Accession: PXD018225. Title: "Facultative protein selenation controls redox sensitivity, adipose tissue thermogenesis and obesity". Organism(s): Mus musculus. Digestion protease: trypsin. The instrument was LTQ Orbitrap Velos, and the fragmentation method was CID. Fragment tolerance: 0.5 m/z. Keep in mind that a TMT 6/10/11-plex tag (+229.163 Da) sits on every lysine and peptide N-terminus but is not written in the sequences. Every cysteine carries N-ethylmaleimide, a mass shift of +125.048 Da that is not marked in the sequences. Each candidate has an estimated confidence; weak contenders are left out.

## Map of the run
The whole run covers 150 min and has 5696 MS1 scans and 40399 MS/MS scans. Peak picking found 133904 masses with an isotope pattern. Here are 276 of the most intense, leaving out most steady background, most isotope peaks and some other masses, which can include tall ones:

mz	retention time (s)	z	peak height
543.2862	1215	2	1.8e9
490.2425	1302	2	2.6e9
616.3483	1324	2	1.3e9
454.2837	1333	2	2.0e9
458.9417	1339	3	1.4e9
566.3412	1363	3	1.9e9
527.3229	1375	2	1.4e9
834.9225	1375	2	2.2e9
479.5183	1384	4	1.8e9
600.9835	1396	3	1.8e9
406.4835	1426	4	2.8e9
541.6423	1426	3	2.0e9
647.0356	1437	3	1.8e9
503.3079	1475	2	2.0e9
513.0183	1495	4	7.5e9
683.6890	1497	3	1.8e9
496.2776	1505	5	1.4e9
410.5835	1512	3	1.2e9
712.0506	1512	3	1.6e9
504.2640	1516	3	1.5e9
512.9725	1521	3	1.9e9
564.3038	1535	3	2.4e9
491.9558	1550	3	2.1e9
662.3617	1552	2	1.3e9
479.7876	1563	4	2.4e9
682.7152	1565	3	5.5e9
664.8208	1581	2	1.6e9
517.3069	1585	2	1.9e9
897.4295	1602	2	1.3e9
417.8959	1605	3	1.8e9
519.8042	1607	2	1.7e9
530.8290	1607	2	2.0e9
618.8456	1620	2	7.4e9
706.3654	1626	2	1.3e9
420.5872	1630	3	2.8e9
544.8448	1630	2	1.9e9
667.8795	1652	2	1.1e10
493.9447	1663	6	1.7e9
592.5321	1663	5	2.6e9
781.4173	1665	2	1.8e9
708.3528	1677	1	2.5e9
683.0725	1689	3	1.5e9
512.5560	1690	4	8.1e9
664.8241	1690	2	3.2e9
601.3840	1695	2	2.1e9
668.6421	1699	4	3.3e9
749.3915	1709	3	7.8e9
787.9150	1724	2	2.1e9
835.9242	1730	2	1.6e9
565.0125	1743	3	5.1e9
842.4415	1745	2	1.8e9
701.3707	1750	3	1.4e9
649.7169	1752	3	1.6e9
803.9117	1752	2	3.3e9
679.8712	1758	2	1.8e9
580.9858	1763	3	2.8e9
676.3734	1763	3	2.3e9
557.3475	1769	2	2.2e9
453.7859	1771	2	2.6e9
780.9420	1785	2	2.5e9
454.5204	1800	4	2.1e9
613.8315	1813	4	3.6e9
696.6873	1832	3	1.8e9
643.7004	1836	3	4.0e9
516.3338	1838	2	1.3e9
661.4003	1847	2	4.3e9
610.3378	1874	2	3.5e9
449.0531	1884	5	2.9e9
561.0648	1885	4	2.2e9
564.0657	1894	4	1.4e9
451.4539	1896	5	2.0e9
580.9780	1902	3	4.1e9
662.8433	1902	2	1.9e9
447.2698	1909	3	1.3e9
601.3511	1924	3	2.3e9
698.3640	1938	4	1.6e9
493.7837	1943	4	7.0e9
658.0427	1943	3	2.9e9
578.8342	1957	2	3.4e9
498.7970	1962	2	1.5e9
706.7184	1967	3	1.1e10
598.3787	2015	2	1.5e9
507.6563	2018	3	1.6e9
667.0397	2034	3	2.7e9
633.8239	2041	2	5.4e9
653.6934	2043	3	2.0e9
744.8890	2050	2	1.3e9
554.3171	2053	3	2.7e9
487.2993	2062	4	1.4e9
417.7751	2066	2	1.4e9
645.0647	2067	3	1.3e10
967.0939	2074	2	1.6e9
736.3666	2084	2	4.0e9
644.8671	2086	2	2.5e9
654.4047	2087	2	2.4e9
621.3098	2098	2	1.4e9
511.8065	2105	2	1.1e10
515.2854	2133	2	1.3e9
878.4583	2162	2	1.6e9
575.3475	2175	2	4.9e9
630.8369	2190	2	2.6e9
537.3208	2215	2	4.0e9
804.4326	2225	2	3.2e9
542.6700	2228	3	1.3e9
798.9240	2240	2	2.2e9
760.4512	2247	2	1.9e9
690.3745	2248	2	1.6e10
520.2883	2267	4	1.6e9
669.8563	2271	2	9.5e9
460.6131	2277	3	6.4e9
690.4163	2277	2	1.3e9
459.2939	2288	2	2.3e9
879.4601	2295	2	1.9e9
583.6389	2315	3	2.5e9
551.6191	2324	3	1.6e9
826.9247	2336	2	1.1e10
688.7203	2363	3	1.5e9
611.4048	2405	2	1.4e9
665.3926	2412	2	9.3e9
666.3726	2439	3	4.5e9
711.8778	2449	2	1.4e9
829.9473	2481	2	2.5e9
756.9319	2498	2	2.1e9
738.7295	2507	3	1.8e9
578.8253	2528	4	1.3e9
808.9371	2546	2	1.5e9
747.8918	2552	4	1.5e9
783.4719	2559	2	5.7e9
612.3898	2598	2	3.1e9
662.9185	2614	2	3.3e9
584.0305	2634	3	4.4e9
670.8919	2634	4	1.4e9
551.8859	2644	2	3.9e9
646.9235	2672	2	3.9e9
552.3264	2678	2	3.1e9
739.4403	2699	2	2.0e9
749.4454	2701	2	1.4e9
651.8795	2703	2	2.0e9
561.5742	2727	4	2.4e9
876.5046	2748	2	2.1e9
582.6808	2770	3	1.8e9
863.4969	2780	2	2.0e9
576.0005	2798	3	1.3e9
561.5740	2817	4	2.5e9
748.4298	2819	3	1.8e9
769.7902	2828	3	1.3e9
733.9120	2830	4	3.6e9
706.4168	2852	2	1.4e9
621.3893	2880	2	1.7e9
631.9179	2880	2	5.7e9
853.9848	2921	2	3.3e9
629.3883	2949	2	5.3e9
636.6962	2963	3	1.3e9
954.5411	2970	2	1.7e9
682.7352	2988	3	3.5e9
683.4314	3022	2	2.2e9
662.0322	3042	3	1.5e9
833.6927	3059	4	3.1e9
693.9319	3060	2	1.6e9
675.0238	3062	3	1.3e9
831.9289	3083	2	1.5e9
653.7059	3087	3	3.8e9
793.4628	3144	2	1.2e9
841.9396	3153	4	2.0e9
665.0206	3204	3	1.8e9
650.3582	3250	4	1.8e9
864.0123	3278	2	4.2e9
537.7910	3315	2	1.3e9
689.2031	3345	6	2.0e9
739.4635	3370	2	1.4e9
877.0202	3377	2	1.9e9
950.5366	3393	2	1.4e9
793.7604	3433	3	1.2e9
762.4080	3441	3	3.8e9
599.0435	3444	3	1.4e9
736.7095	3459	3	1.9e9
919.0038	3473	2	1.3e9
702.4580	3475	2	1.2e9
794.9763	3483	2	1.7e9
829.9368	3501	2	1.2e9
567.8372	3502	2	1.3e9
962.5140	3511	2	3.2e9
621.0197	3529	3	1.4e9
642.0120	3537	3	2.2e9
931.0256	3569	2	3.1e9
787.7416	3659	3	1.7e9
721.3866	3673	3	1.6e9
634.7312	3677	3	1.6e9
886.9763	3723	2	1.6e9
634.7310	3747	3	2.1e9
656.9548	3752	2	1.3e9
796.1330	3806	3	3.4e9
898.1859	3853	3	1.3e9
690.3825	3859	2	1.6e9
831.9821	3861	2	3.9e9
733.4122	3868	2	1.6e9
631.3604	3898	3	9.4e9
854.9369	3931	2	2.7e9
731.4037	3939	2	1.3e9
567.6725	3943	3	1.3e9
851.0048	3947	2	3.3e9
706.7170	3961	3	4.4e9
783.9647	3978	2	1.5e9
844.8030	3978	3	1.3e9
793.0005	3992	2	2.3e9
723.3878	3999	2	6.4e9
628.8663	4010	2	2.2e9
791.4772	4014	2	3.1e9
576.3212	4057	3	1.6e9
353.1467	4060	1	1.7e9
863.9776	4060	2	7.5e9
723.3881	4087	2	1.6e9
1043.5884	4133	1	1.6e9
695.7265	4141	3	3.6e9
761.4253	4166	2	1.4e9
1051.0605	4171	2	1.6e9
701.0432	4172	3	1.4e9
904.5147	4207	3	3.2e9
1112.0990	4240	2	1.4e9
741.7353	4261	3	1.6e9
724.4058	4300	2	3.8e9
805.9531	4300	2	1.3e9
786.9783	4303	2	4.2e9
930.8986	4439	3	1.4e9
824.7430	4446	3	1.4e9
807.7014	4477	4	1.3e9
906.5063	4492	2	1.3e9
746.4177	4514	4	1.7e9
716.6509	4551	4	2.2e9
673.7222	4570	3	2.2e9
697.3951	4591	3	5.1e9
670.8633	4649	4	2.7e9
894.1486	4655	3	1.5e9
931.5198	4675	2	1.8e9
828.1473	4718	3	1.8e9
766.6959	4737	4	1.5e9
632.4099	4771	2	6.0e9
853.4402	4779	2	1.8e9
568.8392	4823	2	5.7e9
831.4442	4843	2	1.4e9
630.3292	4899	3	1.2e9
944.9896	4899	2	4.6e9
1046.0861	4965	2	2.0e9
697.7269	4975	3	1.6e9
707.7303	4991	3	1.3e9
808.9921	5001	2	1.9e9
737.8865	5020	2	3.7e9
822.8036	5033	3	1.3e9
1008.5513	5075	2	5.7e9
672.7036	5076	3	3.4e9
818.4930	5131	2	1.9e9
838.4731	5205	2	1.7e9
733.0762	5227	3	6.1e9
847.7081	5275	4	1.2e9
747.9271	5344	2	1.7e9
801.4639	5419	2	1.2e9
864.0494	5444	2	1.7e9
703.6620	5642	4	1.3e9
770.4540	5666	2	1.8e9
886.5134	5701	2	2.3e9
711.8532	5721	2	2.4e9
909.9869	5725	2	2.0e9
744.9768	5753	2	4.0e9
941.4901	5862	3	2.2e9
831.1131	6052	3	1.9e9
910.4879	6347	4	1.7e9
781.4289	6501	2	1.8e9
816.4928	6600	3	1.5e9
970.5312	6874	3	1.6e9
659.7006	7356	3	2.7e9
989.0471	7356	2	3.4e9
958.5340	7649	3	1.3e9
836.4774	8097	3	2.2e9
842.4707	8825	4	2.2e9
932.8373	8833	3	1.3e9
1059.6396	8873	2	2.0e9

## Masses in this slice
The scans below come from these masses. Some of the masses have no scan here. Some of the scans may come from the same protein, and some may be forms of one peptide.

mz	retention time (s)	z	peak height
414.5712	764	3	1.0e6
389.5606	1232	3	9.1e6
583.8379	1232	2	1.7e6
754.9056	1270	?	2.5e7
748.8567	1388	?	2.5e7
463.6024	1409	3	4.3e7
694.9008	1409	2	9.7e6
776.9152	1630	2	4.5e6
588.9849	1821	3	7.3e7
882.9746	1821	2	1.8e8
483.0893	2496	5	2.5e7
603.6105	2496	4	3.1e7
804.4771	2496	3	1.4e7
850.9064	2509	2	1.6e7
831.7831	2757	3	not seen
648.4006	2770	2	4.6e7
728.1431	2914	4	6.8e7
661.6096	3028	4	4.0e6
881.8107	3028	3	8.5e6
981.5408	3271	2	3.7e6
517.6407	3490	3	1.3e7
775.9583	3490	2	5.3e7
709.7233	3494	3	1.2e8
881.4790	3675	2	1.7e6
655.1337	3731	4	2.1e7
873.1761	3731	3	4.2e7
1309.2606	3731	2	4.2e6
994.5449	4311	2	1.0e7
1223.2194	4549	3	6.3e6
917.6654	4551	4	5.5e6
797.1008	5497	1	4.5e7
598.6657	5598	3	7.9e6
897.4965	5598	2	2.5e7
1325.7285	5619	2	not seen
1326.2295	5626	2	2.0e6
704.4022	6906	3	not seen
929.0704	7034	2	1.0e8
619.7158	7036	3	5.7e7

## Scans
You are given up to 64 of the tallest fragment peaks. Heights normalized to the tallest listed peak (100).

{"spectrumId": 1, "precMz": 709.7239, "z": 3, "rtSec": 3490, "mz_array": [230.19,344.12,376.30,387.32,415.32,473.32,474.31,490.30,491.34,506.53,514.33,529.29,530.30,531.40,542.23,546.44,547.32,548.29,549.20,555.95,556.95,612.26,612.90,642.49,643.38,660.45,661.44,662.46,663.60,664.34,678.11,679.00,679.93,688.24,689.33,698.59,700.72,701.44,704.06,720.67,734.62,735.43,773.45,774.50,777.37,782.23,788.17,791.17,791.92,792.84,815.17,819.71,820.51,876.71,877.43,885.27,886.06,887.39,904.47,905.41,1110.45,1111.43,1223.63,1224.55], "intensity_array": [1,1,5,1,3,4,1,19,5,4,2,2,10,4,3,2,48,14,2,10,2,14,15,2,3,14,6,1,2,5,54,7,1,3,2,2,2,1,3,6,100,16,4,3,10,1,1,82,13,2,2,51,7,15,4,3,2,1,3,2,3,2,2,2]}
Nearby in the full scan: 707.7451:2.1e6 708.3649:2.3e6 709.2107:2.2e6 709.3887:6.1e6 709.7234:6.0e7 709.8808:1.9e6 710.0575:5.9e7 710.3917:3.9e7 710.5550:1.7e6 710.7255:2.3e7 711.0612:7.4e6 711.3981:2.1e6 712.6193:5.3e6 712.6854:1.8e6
Putative peptide: QHSN(-17.03)SNMVIMLIGNK
Assignment confidence: 40%
Other possibilities: Q(-17.03)HSNSNMVIMLIGNK (25%); QHSNSN(-17.03)MVIMLIGNK (5%)
Protein: Ras-related protein Rab-2A (Rab2a, P53994), if the peptide is right
Assigned peaks, assuming the first:
376.30: y1
490.30: y2
547.32: y3
660.45: y4
904.47: y6
1110.45: b8
555.95: b8++
1223.63: b9
612.26: b9++
678.11: b10++
734.62: b11++
791.17: b12++
819.71: b13++
473.32: y2-NH3
529.29: y3-H2O
530.30: y3-NH3
643.38: y4-NH3
876.71: b14++ or y14-H2O++
474.31: y2-NH3 isotope
491.34: y2 isotope
531.40: y3-NH3 isotope
548.29: y3 isotope
661.44: y4 isotope
1111.43: b8 isotope

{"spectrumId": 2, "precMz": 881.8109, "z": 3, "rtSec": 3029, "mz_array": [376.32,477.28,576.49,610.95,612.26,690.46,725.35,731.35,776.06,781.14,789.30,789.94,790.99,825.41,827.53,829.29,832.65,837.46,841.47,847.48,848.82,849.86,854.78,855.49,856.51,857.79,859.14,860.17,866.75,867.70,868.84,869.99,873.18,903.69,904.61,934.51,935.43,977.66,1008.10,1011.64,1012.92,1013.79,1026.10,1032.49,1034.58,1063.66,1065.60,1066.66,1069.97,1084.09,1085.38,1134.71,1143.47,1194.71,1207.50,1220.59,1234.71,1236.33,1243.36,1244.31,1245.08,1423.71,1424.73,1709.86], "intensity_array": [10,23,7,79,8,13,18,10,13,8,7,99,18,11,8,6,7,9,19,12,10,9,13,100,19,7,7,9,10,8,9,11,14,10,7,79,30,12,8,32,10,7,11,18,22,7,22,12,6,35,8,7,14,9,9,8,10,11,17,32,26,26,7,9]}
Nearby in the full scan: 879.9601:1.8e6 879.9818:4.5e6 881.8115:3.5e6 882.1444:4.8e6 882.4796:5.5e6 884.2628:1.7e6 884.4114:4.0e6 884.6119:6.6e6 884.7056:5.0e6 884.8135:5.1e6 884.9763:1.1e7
Putative peptide: QFNKEDTQEMPFNVTK
Assignment confidence: 99%
Protein: NK13 (Serpinb6b, O08804)
Assigned peaks:
376.32: y1
477.28: y2
576.49: y3
690.46: y4
837.46: y5
934.51: y6
1065.60: y7
1194.71: y8
1423.71: y10
1012.92: y13++
1069.97: y14++
1143.47: y15++
1220.59: b6
610.95: b6++
725.35: b8++
789.94: b9++
1709.86: b10
855.49: b10++
977.66: b12++
1034.58: b13++
1084.09: b14++
825.41: y12-H2O++
935.43: y6 isotope
1066.66: y7 isotope
1424.73: y10 isotope

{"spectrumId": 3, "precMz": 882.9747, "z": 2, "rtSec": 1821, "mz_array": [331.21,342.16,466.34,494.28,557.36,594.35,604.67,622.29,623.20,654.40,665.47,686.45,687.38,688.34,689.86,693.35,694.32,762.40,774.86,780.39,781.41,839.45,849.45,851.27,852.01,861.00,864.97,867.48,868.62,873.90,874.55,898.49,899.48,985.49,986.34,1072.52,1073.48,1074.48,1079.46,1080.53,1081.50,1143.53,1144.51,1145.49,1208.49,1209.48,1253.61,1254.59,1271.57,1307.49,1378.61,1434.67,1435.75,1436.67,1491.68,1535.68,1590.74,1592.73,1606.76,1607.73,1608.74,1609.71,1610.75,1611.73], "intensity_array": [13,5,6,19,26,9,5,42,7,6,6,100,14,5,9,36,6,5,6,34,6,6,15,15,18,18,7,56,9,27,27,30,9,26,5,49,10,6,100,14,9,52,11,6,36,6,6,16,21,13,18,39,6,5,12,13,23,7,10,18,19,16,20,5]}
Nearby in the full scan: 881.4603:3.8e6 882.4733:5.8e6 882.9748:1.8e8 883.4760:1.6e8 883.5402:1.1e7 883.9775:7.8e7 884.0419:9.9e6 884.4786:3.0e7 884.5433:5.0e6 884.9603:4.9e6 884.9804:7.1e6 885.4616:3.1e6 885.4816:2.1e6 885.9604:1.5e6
Putative peptide: TYQASSPDEVALVR
Assignment confidence: 99%
Protein: Probable phospholipid-transporting ATPase IIB (Atp9b, P98195)
Assigned peaks:
557.36: y5
686.45: y6
898.49: y8
985.49: y9
1072.52: y10
1143.53: y11
1271.57: y12
1434.67: y13
331.21: b1
494.28: b2
622.29: b3
693.35: b4
780.39: b5
867.48: b6
1079.46: b8
1208.49: b9
1307.49: b10
1378.61: b11
1491.68: b12
1590.74: b13
1253.61: y12-H2O
1254.59: y12-NH3
762.40: b5-H2O
849.45: b6-H2O
466.34: a2
594.35: a3
665.47: a4
839.45: a6
873.90: p-H2O++
623.20: b3 isotope
687.38: y6 isotope
694.32: b4 isotope
781.41: b5 isotope
868.62: b6 isotope
899.48: y8 isotope
986.34: y9 isotope
1073.48: y10 isotope
1080.53: b8 isotope
1144.51: y11 isotope
1209.48: b9 isotope
1435.75: y13 isotope

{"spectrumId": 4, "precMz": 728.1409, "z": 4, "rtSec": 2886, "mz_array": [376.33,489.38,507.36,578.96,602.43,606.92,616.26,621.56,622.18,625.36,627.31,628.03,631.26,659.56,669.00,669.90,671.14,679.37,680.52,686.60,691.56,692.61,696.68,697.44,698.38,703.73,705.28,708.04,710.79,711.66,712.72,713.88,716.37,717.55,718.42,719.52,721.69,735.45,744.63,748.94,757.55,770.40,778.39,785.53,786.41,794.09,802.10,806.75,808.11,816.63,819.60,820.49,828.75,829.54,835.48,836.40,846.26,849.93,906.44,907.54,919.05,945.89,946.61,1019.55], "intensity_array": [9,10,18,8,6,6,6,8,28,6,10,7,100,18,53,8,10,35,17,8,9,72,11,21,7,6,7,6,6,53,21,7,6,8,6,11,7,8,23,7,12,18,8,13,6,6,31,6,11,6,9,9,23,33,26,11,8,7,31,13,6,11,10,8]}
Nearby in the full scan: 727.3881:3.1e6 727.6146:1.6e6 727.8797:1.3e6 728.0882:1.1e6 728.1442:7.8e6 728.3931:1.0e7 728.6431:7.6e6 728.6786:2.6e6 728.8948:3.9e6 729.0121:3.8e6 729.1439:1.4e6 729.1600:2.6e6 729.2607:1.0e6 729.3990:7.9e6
Putative peptide: RPPMLTSSNQDLSPHIAGVGDMK
Assignment confidence: 99%
Protein: Mitochondrial nicotinamide adenine dinucleotide transporter SLC25A51 (Slc25a51, Q5HZI9)
Assigned peaks:
376.33: y1
507.36: y2
679.37: y4
778.39: y5
835.48: y6
906.44: y7
1019.55: y8
578.96: y9++
671.14: y11++
945.89: b15++
631.26: b15+++
669.00: b16+++
692.61: b17+++
711.66: b18+++
802.10: b21+++
680.52: y4 isotope
836.40: y6 isotope

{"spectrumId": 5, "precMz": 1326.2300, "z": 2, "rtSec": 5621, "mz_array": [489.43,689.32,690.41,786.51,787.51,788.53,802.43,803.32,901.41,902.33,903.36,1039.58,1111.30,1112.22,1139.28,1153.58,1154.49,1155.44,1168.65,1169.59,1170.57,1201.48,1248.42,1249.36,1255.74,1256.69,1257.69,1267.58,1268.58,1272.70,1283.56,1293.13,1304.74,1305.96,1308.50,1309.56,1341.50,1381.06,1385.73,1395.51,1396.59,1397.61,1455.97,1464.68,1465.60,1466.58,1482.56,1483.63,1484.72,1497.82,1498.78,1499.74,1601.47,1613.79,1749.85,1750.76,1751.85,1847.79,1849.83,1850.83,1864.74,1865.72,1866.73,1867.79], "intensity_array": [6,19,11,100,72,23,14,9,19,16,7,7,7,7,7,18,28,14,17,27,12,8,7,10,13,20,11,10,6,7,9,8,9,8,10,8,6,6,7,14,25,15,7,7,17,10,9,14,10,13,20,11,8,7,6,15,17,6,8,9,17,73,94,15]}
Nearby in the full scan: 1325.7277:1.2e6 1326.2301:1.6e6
Putative peptide: DTQ(+0.98)DIVHDLESPGIDPSIIK
Assignment confidence: 65%
Other possibilities: DTQDIVHDLESPGIDPSIIK isolated at M+1 (25%)
Protein: Microtubule-actin cross-linking factor 1, isoforms 1/2/3/4 (Macf1, Q9QXZ0)
Assigned peaks, assuming the first:
489.43: y2
689.32: y4
786.51: y5
901.41: y6
1168.65: y9
1255.74: y10
1497.82: y12
1749.85: y14
803.32: b5
902.33: b6
1039.58: b7
1154.49: b8
1267.58: b9
1396.59: b10
1483.63: b11
1750.76: b14
1865.72: b15
1465.60: b11-H2O
1847.79: b15-H2O
690.41: y4 isotope
903.36: b6 isotope
1155.44: b8 isotope
1268.58: b9 isotope
1397.61: b10 isotope
1484.72: b11 isotope
1751.85: b14 isotope
1866.73: b15 isotope

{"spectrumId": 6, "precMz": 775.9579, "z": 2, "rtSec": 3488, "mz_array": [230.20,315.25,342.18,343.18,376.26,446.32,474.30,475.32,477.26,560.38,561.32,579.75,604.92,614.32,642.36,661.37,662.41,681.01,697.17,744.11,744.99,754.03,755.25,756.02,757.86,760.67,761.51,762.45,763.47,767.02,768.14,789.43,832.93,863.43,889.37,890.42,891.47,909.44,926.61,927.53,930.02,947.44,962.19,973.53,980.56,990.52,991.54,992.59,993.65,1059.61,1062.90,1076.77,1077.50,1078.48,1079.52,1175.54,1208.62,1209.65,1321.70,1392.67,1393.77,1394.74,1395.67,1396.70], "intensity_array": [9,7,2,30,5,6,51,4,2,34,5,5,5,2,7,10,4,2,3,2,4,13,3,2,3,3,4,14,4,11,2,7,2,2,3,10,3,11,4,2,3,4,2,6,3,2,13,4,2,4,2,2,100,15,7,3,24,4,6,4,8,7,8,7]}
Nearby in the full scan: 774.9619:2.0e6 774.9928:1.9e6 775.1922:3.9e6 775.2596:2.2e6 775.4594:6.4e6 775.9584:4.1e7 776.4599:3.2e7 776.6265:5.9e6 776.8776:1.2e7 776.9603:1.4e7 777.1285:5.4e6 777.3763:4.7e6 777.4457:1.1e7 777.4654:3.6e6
Putative peptide: LMPAFTTPSK
Assignment confidence: 99%
Protein: Endoplasmic reticulum mannosyl-oligosaccharide 1,2-alpha-mannosidase (Man1b1, A2AJ15)
Assigned peaks:
376.26: y1
560.38: y3
661.37: y4
762.45: y5
909.44: y6
980.56: y7
1077.50: y8
1208.62: y9
604.92: y9++
343.18: b1
474.30: b2
642.36: b4
789.43: b5
890.42: b6
991.54: b7
1175.54: b9
1059.61: y8-H2O
973.53: b7-H2O
315.25: a1
614.32: a4
761.51: a5
767.02: p-H2O++
475.32: b2 isotope
561.32: y3 isotope
662.41: y4 isotope
763.47: y5 isotope
992.59: b7 isotope
1078.48: y8 isotope
1209.65: y9 isotope

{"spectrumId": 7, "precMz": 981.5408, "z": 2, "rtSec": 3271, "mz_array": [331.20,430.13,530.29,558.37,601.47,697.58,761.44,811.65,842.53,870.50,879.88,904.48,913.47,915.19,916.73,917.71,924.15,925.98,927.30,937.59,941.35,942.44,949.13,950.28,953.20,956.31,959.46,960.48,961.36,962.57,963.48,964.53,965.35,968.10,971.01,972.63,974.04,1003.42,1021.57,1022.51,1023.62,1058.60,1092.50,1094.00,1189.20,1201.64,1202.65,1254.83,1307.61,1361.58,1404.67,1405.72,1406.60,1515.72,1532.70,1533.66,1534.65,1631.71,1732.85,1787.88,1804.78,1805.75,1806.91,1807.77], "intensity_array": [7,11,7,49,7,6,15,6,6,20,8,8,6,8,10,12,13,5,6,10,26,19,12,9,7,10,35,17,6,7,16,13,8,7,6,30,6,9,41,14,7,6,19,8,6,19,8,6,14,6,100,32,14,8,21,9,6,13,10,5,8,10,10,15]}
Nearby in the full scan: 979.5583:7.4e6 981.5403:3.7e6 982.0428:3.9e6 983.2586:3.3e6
Putative peptide: TVQPSQAPYPTQLFR
Assignment confidence: 99%
Protein: ETS-related transcription factor Elf-1 (Elf1, Q60775)
Assigned peaks:
761.44: y6
1021.57: y8
1092.50: y9
1307.61: y11
1404.67: y12
1532.70: y13
1631.71: y14
331.20: b1
430.13: b2
558.37: b3
870.50: b6
941.35: b7
1201.64: b9
1787.88: b14
1003.42: y8-H2O
1515.72: y13-NH3
530.29: a3
842.53: a6
913.47: a7
972.63: p-H2O++
942.44: b7 isotope
1022.51: y8 isotope
1202.65: b9 isotope
1405.72: y12 isotope
1533.66: y13 isotope

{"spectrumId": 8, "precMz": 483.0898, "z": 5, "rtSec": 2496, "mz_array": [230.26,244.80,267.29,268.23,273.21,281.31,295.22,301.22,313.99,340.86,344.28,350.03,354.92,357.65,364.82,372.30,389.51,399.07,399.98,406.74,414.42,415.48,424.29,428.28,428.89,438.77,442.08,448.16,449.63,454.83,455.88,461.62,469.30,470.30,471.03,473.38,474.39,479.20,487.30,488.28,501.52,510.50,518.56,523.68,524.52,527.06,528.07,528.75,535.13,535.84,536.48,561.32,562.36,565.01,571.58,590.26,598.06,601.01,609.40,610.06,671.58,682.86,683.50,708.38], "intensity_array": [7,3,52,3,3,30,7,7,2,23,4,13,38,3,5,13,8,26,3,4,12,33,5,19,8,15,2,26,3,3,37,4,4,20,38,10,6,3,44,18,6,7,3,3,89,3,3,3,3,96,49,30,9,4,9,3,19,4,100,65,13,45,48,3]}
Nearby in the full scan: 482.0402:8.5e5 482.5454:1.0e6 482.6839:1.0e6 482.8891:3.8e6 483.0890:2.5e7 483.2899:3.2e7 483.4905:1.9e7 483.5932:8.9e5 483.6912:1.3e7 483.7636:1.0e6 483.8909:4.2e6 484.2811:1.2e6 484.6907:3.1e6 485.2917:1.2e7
Putative peptide: AADGRPLHFFIQTVRPK
Assignment confidence: 99%
Protein: Myogenesis-regulating glycosidase (Myorg, Q69ZQ1)
Assigned peaks:
473.38: y2
415.48: y5++
535.84: y7++
609.40: y8++
682.86: y9++
571.58: y12+++
301.22: b1
372.30: b2
487.30: b3
524.52: b8++
350.03: b8+++
598.06: b9++
671.58: b10++
448.16: b10+++
469.30: b3-H2O
399.07: b9+++ or b6++
455.88: b7++ or y9+++
488.28: b3 isotope

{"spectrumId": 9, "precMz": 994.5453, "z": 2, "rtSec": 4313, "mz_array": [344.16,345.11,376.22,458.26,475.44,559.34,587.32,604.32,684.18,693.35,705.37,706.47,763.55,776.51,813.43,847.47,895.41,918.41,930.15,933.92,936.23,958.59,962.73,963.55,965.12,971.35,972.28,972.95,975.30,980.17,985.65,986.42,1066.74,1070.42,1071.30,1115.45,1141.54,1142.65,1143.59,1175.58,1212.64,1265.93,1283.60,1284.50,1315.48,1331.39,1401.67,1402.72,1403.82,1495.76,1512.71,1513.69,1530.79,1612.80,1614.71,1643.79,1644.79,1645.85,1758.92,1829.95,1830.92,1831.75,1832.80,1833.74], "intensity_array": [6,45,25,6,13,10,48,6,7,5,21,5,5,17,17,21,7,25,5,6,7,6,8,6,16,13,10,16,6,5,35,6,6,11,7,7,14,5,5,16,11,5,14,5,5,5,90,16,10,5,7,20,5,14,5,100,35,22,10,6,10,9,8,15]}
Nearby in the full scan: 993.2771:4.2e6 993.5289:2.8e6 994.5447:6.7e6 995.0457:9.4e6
Putative peptide: N(+0.98)LEPEWAAAATEVK
Assignment confidence: 95%
Protein: Protein disulfide-isomerase A6 (Pdia6, Q922R8)
Assigned peaks:
376.22: y1
475.44: y2
604.32: y3
705.37: y4
776.51: y5
847.47: y6
918.41: y7
1175.58: y9
1401.67: y11
1530.79: y12
1643.79: y13
345.11: b1
587.32: b3
684.18: b4
813.43: b5
1070.42: b7
1141.54: b8
1212.64: b9
1283.60: b10
1513.69: b12
1612.80: b13
1512.71: y12-H2O
1495.76: b12-H2O
559.34: a3
985.65: p-H2O++
706.47: y4 isotope
1071.30: b7 isotope
1142.65: b8 isotope
1284.50: b10 isotope
1402.72: y11 isotope
1644.79: y13 isotope

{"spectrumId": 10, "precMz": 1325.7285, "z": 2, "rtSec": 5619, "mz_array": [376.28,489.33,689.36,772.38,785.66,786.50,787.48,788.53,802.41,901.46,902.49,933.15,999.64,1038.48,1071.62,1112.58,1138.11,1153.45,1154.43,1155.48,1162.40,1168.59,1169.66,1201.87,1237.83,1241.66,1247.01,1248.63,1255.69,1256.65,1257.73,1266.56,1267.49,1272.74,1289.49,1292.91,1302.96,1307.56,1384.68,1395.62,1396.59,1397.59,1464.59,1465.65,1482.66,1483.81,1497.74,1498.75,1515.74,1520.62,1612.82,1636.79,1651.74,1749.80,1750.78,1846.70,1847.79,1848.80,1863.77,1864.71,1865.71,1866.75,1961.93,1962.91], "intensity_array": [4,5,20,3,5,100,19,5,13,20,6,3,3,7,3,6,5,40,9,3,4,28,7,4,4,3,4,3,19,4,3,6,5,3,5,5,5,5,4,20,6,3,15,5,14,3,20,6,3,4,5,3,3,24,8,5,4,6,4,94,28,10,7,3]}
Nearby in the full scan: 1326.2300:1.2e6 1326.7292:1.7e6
Putative peptide: DTQDIVHDLESPGIDPSIIK
Assignment confidence: 99%
Protein: Microtubule-actin cross-linking factor 1, isoforms 1/2/3/4 (Macf1, Q9QXZ0)
Assigned peaks:
376.28: y1
489.33: y2
689.36: y4
786.50: y5
1071.62: y8
1168.59: y9
1255.69: y10
1384.68: y11
1497.74: y12
1612.82: y13
1848.80: y15
802.41: b5
1038.48: b7
1153.45: b8
1266.56: b9
1395.62: b10
1482.66: b11
1636.79: b13
1864.71: b15
1248.63: b9-H2O
1464.59: b11-H2O
901.46: y6 or b6
1749.80: b14 or y14
787.48: y5 isotope
1154.43: b8 isotope
1169.66: y9 isotope
1256.65: y10 isotope
1267.49: b9 isotope
1396.59: b10 isotope
1483.81: b11 isotope
1498.75: y12 isotope
1865.71: b15 isotope

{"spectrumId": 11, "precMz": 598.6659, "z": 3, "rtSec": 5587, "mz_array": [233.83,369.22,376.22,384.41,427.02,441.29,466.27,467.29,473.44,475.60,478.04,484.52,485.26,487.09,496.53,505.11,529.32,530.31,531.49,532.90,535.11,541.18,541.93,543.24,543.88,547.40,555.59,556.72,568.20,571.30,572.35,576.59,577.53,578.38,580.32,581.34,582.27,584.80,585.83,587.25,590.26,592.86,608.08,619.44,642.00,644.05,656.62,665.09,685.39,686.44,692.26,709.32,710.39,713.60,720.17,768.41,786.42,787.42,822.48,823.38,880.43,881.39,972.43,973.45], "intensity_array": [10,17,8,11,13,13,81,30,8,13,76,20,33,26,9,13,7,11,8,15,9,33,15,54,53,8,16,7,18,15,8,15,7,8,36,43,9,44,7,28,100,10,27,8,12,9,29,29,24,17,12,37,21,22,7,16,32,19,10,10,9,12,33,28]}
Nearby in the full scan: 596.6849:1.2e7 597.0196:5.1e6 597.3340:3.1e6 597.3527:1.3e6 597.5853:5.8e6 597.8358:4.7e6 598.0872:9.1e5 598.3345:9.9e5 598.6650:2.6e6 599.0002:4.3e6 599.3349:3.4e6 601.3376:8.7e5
Putative peptide: NDLLTWIENPPPR
Assignment confidence: 99%
Protein: Angiotensinogen (Agt, P11859)
Assigned peaks:
369.22: y3
466.27: y4
233.83: y4++
580.32: y5
709.32: y6
822.48: y7
555.59: y9++
685.39: b4
786.42: b5
972.43: b6
487.09: b6++
543.24: b7++
608.08: b8++
665.09: b9++
713.60: b10++
692.26: y6-NH3
768.41: b5-H2O
478.04: b6-H2O++
592.86: p-H2O+++
467.29: y4 isotope
710.39: y6 isotope
787.42: b5 isotope

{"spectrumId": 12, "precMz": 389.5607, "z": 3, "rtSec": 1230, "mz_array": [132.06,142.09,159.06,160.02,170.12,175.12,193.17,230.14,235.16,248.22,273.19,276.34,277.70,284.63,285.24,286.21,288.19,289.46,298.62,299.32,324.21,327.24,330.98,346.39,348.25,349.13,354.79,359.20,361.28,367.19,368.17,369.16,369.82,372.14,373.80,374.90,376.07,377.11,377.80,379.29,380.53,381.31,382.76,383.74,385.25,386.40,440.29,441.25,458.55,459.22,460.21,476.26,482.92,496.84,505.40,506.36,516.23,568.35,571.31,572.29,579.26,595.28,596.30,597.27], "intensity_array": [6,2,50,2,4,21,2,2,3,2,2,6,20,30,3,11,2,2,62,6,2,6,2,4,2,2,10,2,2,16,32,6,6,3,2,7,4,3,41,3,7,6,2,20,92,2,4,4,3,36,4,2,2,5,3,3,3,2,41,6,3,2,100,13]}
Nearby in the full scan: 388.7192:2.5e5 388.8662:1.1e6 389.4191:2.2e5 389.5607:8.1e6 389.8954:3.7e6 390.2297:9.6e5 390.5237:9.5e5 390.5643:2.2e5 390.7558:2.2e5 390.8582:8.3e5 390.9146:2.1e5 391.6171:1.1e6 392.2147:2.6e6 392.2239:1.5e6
Putative peptide: TQHWPIR
Assignment confidence: 99%
Protein: Myogenesis-regulating glycosidase (Myorg, Q69ZQ1)
Assigned peaks:
175.12: y1
288.19: y2
385.25: y3
571.31: y4
286.21: y4++
354.79: y5++
459.22: b2
596.30: b3
298.62: b3++
367.19: y3-H2O
368.17: y3-NH3
568.35: a3
383.74: p-H2O+++
159.06: immonium W
369.16: y3-NH3 isotope
386.40: y3 isotope
460.21: b2 isotope
572.29: y4 isotope
597.27: b3 isotope

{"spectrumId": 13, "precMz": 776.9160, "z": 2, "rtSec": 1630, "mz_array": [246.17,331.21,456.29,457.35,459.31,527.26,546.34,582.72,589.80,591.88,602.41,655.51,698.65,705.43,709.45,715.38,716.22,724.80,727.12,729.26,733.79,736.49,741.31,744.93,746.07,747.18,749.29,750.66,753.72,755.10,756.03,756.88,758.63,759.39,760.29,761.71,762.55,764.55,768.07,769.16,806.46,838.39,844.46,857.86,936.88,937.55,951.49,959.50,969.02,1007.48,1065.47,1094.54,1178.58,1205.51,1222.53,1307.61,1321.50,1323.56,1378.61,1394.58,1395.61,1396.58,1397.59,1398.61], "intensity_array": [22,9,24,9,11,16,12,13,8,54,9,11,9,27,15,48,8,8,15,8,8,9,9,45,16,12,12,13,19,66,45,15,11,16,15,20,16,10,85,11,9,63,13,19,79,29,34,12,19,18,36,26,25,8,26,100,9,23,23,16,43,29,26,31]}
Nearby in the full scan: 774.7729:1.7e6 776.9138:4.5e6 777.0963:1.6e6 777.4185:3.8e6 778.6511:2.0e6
Putative peptide: TQSYEINIEAR
Assignment confidence: 99%
Protein: Protocadherin beta 16 (Pcdhb16, Q91Y03)
Assigned peaks:
246.17: y2
602.41: y5
715.38: y6
844.46: y7
1007.48: y8
1094.54: y9
1222.53: y10
331.21: b1
459.31: b2
546.34: b3
709.45: b4
838.39: b5
951.49: b6
1065.47: b7
1178.58: b8
1307.61: b9
1378.61: b10
1205.51: y10-NH3
768.07: p-H2O++
716.22: y6 isotope

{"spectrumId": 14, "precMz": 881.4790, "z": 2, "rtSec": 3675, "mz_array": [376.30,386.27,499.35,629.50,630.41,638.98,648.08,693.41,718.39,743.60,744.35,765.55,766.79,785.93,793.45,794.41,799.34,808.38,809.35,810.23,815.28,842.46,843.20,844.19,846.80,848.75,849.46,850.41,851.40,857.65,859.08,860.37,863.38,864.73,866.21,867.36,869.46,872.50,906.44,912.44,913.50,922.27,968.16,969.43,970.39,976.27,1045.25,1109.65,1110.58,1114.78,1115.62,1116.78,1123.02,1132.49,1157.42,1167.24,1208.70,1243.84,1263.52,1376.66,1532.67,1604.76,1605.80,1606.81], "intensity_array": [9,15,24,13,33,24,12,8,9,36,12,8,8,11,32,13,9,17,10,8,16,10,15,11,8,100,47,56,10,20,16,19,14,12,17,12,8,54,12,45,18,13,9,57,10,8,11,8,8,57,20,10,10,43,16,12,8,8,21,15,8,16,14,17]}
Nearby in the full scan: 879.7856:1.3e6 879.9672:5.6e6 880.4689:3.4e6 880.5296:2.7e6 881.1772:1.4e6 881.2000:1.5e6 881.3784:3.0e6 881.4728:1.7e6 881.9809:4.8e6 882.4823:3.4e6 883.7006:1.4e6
Putative peptide: GVLMYGPPGCGK
Assignment confidence: 99%
Protein: 26S proteasome regulatory subunit 6B (Psmc4, P54775)
Assigned peaks:
376.30: y1
718.39: y4
815.28: y5
912.44: y6
969.43: y7
1132.49: y8
1263.52: y9
1376.66: y10
386.27: b2
499.35: b3
630.41: b4
793.45: b5
850.41: b6
872.50: p-H2O++
794.41: b5 isotope
851.40: b6 isotope
913.50: y6 isotope
970.39: y7 isotope

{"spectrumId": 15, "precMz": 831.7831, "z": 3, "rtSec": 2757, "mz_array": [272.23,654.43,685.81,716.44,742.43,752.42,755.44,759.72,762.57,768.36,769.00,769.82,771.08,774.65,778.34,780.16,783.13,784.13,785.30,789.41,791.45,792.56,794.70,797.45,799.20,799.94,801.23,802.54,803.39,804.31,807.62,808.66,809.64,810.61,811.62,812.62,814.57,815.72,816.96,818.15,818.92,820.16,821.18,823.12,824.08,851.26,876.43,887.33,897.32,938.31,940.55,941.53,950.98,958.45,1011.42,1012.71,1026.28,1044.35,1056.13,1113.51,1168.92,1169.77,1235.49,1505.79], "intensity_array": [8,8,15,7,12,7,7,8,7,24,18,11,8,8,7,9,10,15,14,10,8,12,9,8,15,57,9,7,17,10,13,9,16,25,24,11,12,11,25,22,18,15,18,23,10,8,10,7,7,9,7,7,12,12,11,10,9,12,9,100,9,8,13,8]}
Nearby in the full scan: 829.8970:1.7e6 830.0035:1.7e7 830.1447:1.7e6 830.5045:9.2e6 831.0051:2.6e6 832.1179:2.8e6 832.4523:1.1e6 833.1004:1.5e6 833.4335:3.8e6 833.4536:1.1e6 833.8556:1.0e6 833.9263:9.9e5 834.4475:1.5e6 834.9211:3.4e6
Putative peptide: GPPGDDVSVASPNIPETGTPK
Assignment confidence: 60%
Protein: HBS1-like protein (Hbs1l, Q69ZS7), if the peptide is right
Assigned peaks:
958.45: y7
685.81: y11++
816.96: b15++
1011.42: b19++
940.55: y7-H2O
941.53: y7-NH3
768.36: b6 or b14++

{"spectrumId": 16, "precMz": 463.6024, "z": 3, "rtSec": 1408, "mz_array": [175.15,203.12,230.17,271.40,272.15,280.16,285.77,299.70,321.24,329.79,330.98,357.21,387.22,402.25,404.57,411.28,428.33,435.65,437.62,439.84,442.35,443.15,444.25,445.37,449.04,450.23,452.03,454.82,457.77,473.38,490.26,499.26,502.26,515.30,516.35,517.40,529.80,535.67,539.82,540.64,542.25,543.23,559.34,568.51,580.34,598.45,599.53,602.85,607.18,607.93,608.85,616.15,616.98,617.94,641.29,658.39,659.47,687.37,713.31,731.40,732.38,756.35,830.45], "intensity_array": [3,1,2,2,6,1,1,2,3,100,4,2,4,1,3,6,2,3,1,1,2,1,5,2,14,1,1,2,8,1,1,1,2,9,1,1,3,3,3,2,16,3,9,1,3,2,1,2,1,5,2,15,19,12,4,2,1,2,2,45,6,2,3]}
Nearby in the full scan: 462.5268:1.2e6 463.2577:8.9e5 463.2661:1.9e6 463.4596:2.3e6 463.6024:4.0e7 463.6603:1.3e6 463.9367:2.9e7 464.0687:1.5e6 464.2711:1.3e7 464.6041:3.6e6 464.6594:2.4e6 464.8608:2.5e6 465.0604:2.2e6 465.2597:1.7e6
Putative peptide: TLATDVMRPR
Assignment confidence: 99%
Protein: H(+)/Cl(-) exchange transporter 4 (Clcn4, Q61418)
Assigned peaks:
175.15: y1
272.15: y2
329.79: y5++
387.22: y6++
529.80: y9++
444.25: b2
515.30: b3
731.40: b5
830.45: b6
607.93: b9++
411.28: y3-NH3
542.25: y4-NH3
641.29: y5-NH3
559.34: y4 or b8++
457.77: p-H2O+++
445.37: b2 isotope
516.35: b3 isotope
543.23: y4-NH3 isotope
732.38: b5 isotope

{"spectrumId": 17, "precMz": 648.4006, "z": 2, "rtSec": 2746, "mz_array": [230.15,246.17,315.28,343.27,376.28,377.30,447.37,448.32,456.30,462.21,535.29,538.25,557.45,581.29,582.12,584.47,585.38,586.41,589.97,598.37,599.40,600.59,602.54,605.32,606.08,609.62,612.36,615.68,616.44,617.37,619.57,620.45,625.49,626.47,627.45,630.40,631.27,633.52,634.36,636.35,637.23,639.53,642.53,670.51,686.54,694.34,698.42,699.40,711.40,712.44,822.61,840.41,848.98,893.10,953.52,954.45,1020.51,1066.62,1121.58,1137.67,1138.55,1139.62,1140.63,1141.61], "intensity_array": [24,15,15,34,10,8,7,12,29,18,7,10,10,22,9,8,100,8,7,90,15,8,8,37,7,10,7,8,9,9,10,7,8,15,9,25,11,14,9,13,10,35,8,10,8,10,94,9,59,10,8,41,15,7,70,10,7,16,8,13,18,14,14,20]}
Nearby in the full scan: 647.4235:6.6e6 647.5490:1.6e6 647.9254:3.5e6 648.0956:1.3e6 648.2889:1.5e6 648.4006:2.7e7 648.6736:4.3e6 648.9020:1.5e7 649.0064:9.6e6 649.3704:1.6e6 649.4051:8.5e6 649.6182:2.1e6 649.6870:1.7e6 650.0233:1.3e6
Putative peptide: LLEIPPQTR
Assignment confidence: 99%
Protein: Lysophosphatidic acid phosphatase type 6 (Acp6, Q8BP40)
Assigned peaks:
598.37: y5
711.40: y6
840.41: y7
953.52: y8
343.27: b1
456.30: b2
585.38: b3
698.42: b4
1020.51: b7
1121.58: b8
581.29: y5-NH3
694.34: y6-NH3
315.28: a1
557.45: a3
639.53: p-H2O++
582.12: y5-NH3 isotope
586.41: b3 isotope
599.40: y5 isotope
699.40: b4 isotope
712.44: y6 isotope
954.45: y8 isotope

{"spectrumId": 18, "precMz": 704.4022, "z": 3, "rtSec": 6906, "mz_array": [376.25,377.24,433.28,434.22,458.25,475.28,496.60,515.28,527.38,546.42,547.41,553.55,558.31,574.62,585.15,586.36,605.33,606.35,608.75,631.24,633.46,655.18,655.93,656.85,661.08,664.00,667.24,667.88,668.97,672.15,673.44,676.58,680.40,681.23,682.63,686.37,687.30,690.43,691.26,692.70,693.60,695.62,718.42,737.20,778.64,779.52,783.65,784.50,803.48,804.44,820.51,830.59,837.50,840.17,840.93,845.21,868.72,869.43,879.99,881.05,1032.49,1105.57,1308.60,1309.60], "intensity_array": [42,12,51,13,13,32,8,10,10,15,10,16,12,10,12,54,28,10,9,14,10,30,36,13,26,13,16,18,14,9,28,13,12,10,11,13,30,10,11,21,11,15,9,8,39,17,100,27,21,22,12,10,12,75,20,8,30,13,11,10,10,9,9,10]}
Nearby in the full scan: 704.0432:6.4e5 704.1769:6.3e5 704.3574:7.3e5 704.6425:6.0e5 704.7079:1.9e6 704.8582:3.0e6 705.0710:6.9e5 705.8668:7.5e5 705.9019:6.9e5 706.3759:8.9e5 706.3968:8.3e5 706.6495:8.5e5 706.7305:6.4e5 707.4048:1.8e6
Putative peptide: LLAPDCEIVQELGK
Assignment confidence: 90%
Protein: Exosome complex component RRP40 (Exosc3, Q7TQK4)
Assigned peaks:
376.25: y1
433.28: y2
546.42: y3
803.48: y5
687.30: y9++
527.38: b3
605.33: b8++
1308.60: b9
655.18: b9++
783.65: b11++
840.17: b12++
868.72: b13++
377.24: y1 isotope
434.22: y2 isotope

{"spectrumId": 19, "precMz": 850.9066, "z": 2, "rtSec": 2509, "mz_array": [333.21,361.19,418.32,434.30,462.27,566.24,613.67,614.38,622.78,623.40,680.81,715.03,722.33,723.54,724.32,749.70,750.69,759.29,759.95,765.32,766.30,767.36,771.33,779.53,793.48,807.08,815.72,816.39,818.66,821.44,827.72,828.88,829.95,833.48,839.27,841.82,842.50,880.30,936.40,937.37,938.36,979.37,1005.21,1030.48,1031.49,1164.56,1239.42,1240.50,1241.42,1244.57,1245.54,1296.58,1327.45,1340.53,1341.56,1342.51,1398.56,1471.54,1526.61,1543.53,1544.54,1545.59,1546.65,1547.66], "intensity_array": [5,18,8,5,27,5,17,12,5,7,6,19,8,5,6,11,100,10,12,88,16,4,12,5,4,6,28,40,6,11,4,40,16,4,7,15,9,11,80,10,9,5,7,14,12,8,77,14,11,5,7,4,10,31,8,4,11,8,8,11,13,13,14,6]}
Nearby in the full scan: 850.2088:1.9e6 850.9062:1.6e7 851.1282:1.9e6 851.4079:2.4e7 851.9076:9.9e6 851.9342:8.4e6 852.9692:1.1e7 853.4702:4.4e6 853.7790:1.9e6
Putative peptide: MTPYVDCYAQR
Assignment confidence: 99%
Protein: Cytochrome c oxidase subunit 4 isoform 2, mitochondrial (Cox4i2, Q91W29)
Assigned peaks:
765.32: y5
880.30: y6
979.37: y7
1239.42: y9
1340.53: y10
361.19: b1
462.27: b2
722.33: b4
821.44: b5
936.40: b6
1164.56: b7
1327.45: b8
1398.56: b9
1526.61: b10
333.21: a1
434.30: a2
793.48: a5
841.82: p-H2O++
766.30: y5 isotope
937.37: b6 isotope
1240.50: y9 isotope
1341.56: y10 isotope

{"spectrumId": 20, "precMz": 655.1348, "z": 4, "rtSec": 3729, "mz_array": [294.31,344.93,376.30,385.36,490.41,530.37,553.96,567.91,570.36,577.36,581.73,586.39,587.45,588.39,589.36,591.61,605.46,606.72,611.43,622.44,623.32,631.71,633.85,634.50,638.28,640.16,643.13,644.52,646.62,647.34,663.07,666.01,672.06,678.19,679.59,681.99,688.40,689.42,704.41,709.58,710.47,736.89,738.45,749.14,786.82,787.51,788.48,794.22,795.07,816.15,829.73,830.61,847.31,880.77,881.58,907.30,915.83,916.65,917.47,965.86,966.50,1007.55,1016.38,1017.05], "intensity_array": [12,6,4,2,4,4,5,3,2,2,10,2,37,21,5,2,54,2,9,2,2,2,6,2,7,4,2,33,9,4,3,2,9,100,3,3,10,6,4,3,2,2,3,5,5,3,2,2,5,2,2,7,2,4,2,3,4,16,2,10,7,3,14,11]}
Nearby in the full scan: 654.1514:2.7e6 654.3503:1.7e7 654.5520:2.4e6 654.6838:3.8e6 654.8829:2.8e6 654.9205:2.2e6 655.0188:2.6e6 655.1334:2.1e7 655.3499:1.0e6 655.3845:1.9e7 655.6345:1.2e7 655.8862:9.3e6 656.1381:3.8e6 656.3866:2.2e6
Putative peptide: VSESEGKLEGLATAVTPNK
Assignment confidence: 99%
Protein: Oxysterol-binding protein-related protein 11 (Osbpl11, Q8CI95)
Assigned peaks:
376.30: y1
490.41: y2
587.45: y3
294.31: y3++
688.40: y4
787.51: y5
709.58: b9++
965.86: b15++
1016.38: b16++
788.48: y5 isotope

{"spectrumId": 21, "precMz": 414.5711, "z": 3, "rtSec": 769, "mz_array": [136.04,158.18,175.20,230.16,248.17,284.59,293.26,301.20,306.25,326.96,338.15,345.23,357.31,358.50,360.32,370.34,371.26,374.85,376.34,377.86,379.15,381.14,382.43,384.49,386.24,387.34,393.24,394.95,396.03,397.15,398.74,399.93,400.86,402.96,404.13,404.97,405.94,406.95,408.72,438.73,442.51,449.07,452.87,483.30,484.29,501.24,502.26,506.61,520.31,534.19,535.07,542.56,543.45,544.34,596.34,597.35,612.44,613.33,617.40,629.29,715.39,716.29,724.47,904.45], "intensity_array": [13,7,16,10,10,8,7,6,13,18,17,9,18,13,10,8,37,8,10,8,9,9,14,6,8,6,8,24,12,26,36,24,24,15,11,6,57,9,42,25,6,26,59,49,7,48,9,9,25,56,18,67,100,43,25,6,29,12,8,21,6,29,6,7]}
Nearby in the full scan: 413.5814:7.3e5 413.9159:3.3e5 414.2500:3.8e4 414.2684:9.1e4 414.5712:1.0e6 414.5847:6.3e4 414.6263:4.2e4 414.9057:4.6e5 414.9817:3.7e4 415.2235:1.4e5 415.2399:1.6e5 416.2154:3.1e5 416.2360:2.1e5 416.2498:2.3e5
Putative peptide: RGGLQYYR
Assignment confidence: 98%
Protein: Prostaglandin E synthase (Ptges, Q9JM51)
Assigned peaks:
175.20: y1
338.15: y2
501.24: y3
629.29: y4
386.24: b1
371.26: b5++
904.45: b6
452.87: b6++
534.19: b7++
158.18: y1-NH3
483.30: y3-H2O or b3-NH3
408.72: p-H2O+++
136.04: immonium Y
502.26: y3 isotope

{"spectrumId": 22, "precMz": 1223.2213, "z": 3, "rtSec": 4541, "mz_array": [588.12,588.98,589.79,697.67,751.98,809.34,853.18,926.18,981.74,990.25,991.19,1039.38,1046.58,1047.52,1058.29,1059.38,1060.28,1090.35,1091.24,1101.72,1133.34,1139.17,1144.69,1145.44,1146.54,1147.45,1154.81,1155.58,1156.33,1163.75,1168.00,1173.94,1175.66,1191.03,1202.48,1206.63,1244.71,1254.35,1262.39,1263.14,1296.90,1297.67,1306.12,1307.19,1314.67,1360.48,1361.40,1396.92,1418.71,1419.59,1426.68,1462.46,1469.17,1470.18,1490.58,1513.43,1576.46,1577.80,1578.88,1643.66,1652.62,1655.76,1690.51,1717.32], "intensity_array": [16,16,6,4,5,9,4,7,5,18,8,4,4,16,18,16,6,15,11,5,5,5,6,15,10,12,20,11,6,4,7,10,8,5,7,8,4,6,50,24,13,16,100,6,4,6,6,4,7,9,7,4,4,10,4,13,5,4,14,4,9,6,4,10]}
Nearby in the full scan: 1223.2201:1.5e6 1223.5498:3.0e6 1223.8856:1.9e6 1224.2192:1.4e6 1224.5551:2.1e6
Putative peptide: EGSWEKPNDDSFQNSGAQSSPETSMFESM
Assignment confidence: 90%
Protein: Tudor and KH domain containing protein (Tdrkh, A0A0G2JE08)
Assigned peaks:
1058.29: y9
1145.44: y10
1360.48: y12
1175.66: b6
809.34: b10++
926.18: b12++
990.25: b13++
1090.35: b15++
1154.81: b17++
1262.39: b19++
1418.71: b22++
1469.17: b23++
1296.90: b20-H2O++
1244.71: a7
1146.54: y10 isotope
1361.40: y12 isotope

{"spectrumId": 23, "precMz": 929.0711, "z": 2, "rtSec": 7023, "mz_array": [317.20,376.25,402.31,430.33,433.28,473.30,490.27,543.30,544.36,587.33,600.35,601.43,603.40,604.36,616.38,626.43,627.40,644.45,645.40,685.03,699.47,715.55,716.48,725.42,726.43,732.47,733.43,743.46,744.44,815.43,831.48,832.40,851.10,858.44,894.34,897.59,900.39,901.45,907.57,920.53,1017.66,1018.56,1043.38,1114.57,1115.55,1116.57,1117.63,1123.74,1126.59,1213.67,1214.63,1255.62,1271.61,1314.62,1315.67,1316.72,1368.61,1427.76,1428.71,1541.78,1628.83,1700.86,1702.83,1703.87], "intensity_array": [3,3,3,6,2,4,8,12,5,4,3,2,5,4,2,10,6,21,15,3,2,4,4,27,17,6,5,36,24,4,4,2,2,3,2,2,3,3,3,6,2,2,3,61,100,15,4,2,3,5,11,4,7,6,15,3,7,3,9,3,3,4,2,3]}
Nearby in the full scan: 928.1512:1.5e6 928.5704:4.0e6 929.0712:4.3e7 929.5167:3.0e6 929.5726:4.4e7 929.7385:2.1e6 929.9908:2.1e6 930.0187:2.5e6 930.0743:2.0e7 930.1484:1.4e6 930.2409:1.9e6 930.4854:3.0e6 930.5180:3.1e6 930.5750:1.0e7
Putative peptide: SILTVPWVELGGK
Assignment confidence: 99%
Protein: Oxysterol-binding protein-related protein 11 (Osbpl11, Q8CI95) (or a close relative)
Assigned peaks:
376.25: y1
433.28: y2
490.27: y3
603.40: y4
732.47: y5
831.48: y6
1017.66: y7
1114.57: y8
1213.67: y9
1427.76: y11
317.20: b1
430.33: b2
543.30: b3
644.45: b4
743.46: b5
473.30: y3-NH3
626.43: b4-H2O
725.42: b5-H2O
402.31: a2
616.38: a4
715.55: a5
544.36: b3 isotope
832.40: y6 isotope

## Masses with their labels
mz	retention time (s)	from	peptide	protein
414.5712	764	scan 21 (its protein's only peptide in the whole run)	RGGLQYYR	Ptges (rests on one peptide)
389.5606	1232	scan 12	TQHWPIR	Myorg
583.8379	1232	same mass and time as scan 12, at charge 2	TQHWPIR	Myorg
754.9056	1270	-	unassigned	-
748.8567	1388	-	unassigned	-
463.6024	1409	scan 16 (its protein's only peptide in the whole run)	TLATDVMRPR	Clcn4 (rests on one peptide)
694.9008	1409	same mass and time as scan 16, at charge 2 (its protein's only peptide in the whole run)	TLATDVMRPR	Clcn4 (rests on one peptide)
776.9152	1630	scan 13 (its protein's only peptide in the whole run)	TQSYEINIEAR	Pcdhb16 (rests on one peptide)
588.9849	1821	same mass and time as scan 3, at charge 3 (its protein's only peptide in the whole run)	TYQASSPDEVALVR	Atp9b (rests on one peptide)
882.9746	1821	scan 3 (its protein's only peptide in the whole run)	TYQASSPDEVALVR	Atp9b (rests on one peptide)
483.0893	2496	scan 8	AADGRPLHFFIQTVRPK	Myorg
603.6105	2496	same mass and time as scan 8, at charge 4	AADGRPLHFFIQTVRPK	Myorg
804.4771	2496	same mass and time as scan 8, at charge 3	AADGRPLHFFIQTVRPK	Myorg
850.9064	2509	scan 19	MTPYVDCYAQR	Cox4i2
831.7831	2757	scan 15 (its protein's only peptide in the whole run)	GPPGDDVSVASPNIPETGTPK (uncertain)	Hbs1l, if the peptide is right (rests on one peptide)
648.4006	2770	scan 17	LLEIPPQTR	Acp6
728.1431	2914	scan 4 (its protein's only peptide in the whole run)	RPPMLTSSNQDLSPHIAGVGDMK	Slc25a51 (rests on one peptide)
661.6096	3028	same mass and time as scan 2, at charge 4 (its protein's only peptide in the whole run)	QFNKEDTQEMPFNVTK	Serpinb6b (rests on one peptide)
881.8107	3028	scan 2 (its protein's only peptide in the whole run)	QFNKEDTQEMPFNVTK	Serpinb6b (rests on one peptide)
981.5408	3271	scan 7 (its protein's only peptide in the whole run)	TVQPSQAPYPTQLFR	Elf1 (rests on one peptide)
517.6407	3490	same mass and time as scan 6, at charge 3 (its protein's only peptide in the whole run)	LMPAFTTPSK	Man1b1 (rests on one peptide)
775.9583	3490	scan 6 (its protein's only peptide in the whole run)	LMPAFTTPSK	Man1b1 (rests on one peptide)
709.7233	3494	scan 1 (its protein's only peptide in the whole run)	QHSN(-17.03)SNMVIMLIGNK (only a guess)	Rab2a, if the peptide is right (rests on one peptide)
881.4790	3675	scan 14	GVLMYGPPGCGK	Psmc4
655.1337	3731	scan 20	VSESEGKLEGLATAVTPNK	Osbpl11
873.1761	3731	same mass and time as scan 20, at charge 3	VSESEGKLEGLATAVTPNK	Osbpl11
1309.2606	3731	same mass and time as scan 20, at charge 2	VSESEGKLEGLATAVTPNK	Osbpl11
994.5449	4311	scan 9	N(+0.98)LEPEWAAAATEVK	Pdia6
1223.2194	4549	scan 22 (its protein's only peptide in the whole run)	EGSWEKPNDDSFQNSGAQSSPETSMFESM	Tdrkh (rests on one peptide)
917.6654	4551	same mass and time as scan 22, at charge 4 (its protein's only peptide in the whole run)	EGSWEKPNDDSFQNSGAQSSPETSMFESM	Tdrkh (rests on one peptide)
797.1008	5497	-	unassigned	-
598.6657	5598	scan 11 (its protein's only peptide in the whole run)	NDLLTWIENPPPR	Agt (rests on one peptide)
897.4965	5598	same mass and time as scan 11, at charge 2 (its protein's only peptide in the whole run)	NDLLTWIENPPPR	Agt (rests on one peptide)
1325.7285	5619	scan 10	DTQDIVHDLESPGIDPSIIK	Macf1
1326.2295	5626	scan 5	DTQ(+0.98)DIVHDLESPGIDPSIIK (uncertain)	Macf1
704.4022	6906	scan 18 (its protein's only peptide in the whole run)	LLAPDCEIVQELGK	Exosc3 (rests on one peptide)
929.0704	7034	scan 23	SILTVPWVELGGK	Osbpl11 (or a close relative)
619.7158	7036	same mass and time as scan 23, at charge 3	SILTVPWVELGGK	Osbpl11 (or a close relative)

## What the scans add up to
- Scans 8 and 12: 2 peptides of Myogenesis-regulating glycosidase (Myorg, Q69ZQ1). These scans cover residues 136-152 and 192-198 of its 716 residues.
- Scans 20 and 23: 2 peptides of Oxysterol-binding protein-related protein 11 (Osbpl11, Q8CI95). These scans cover residues 12-30 and 579-591 of its 751 residues. 1 of the peptides could also come from a close relative.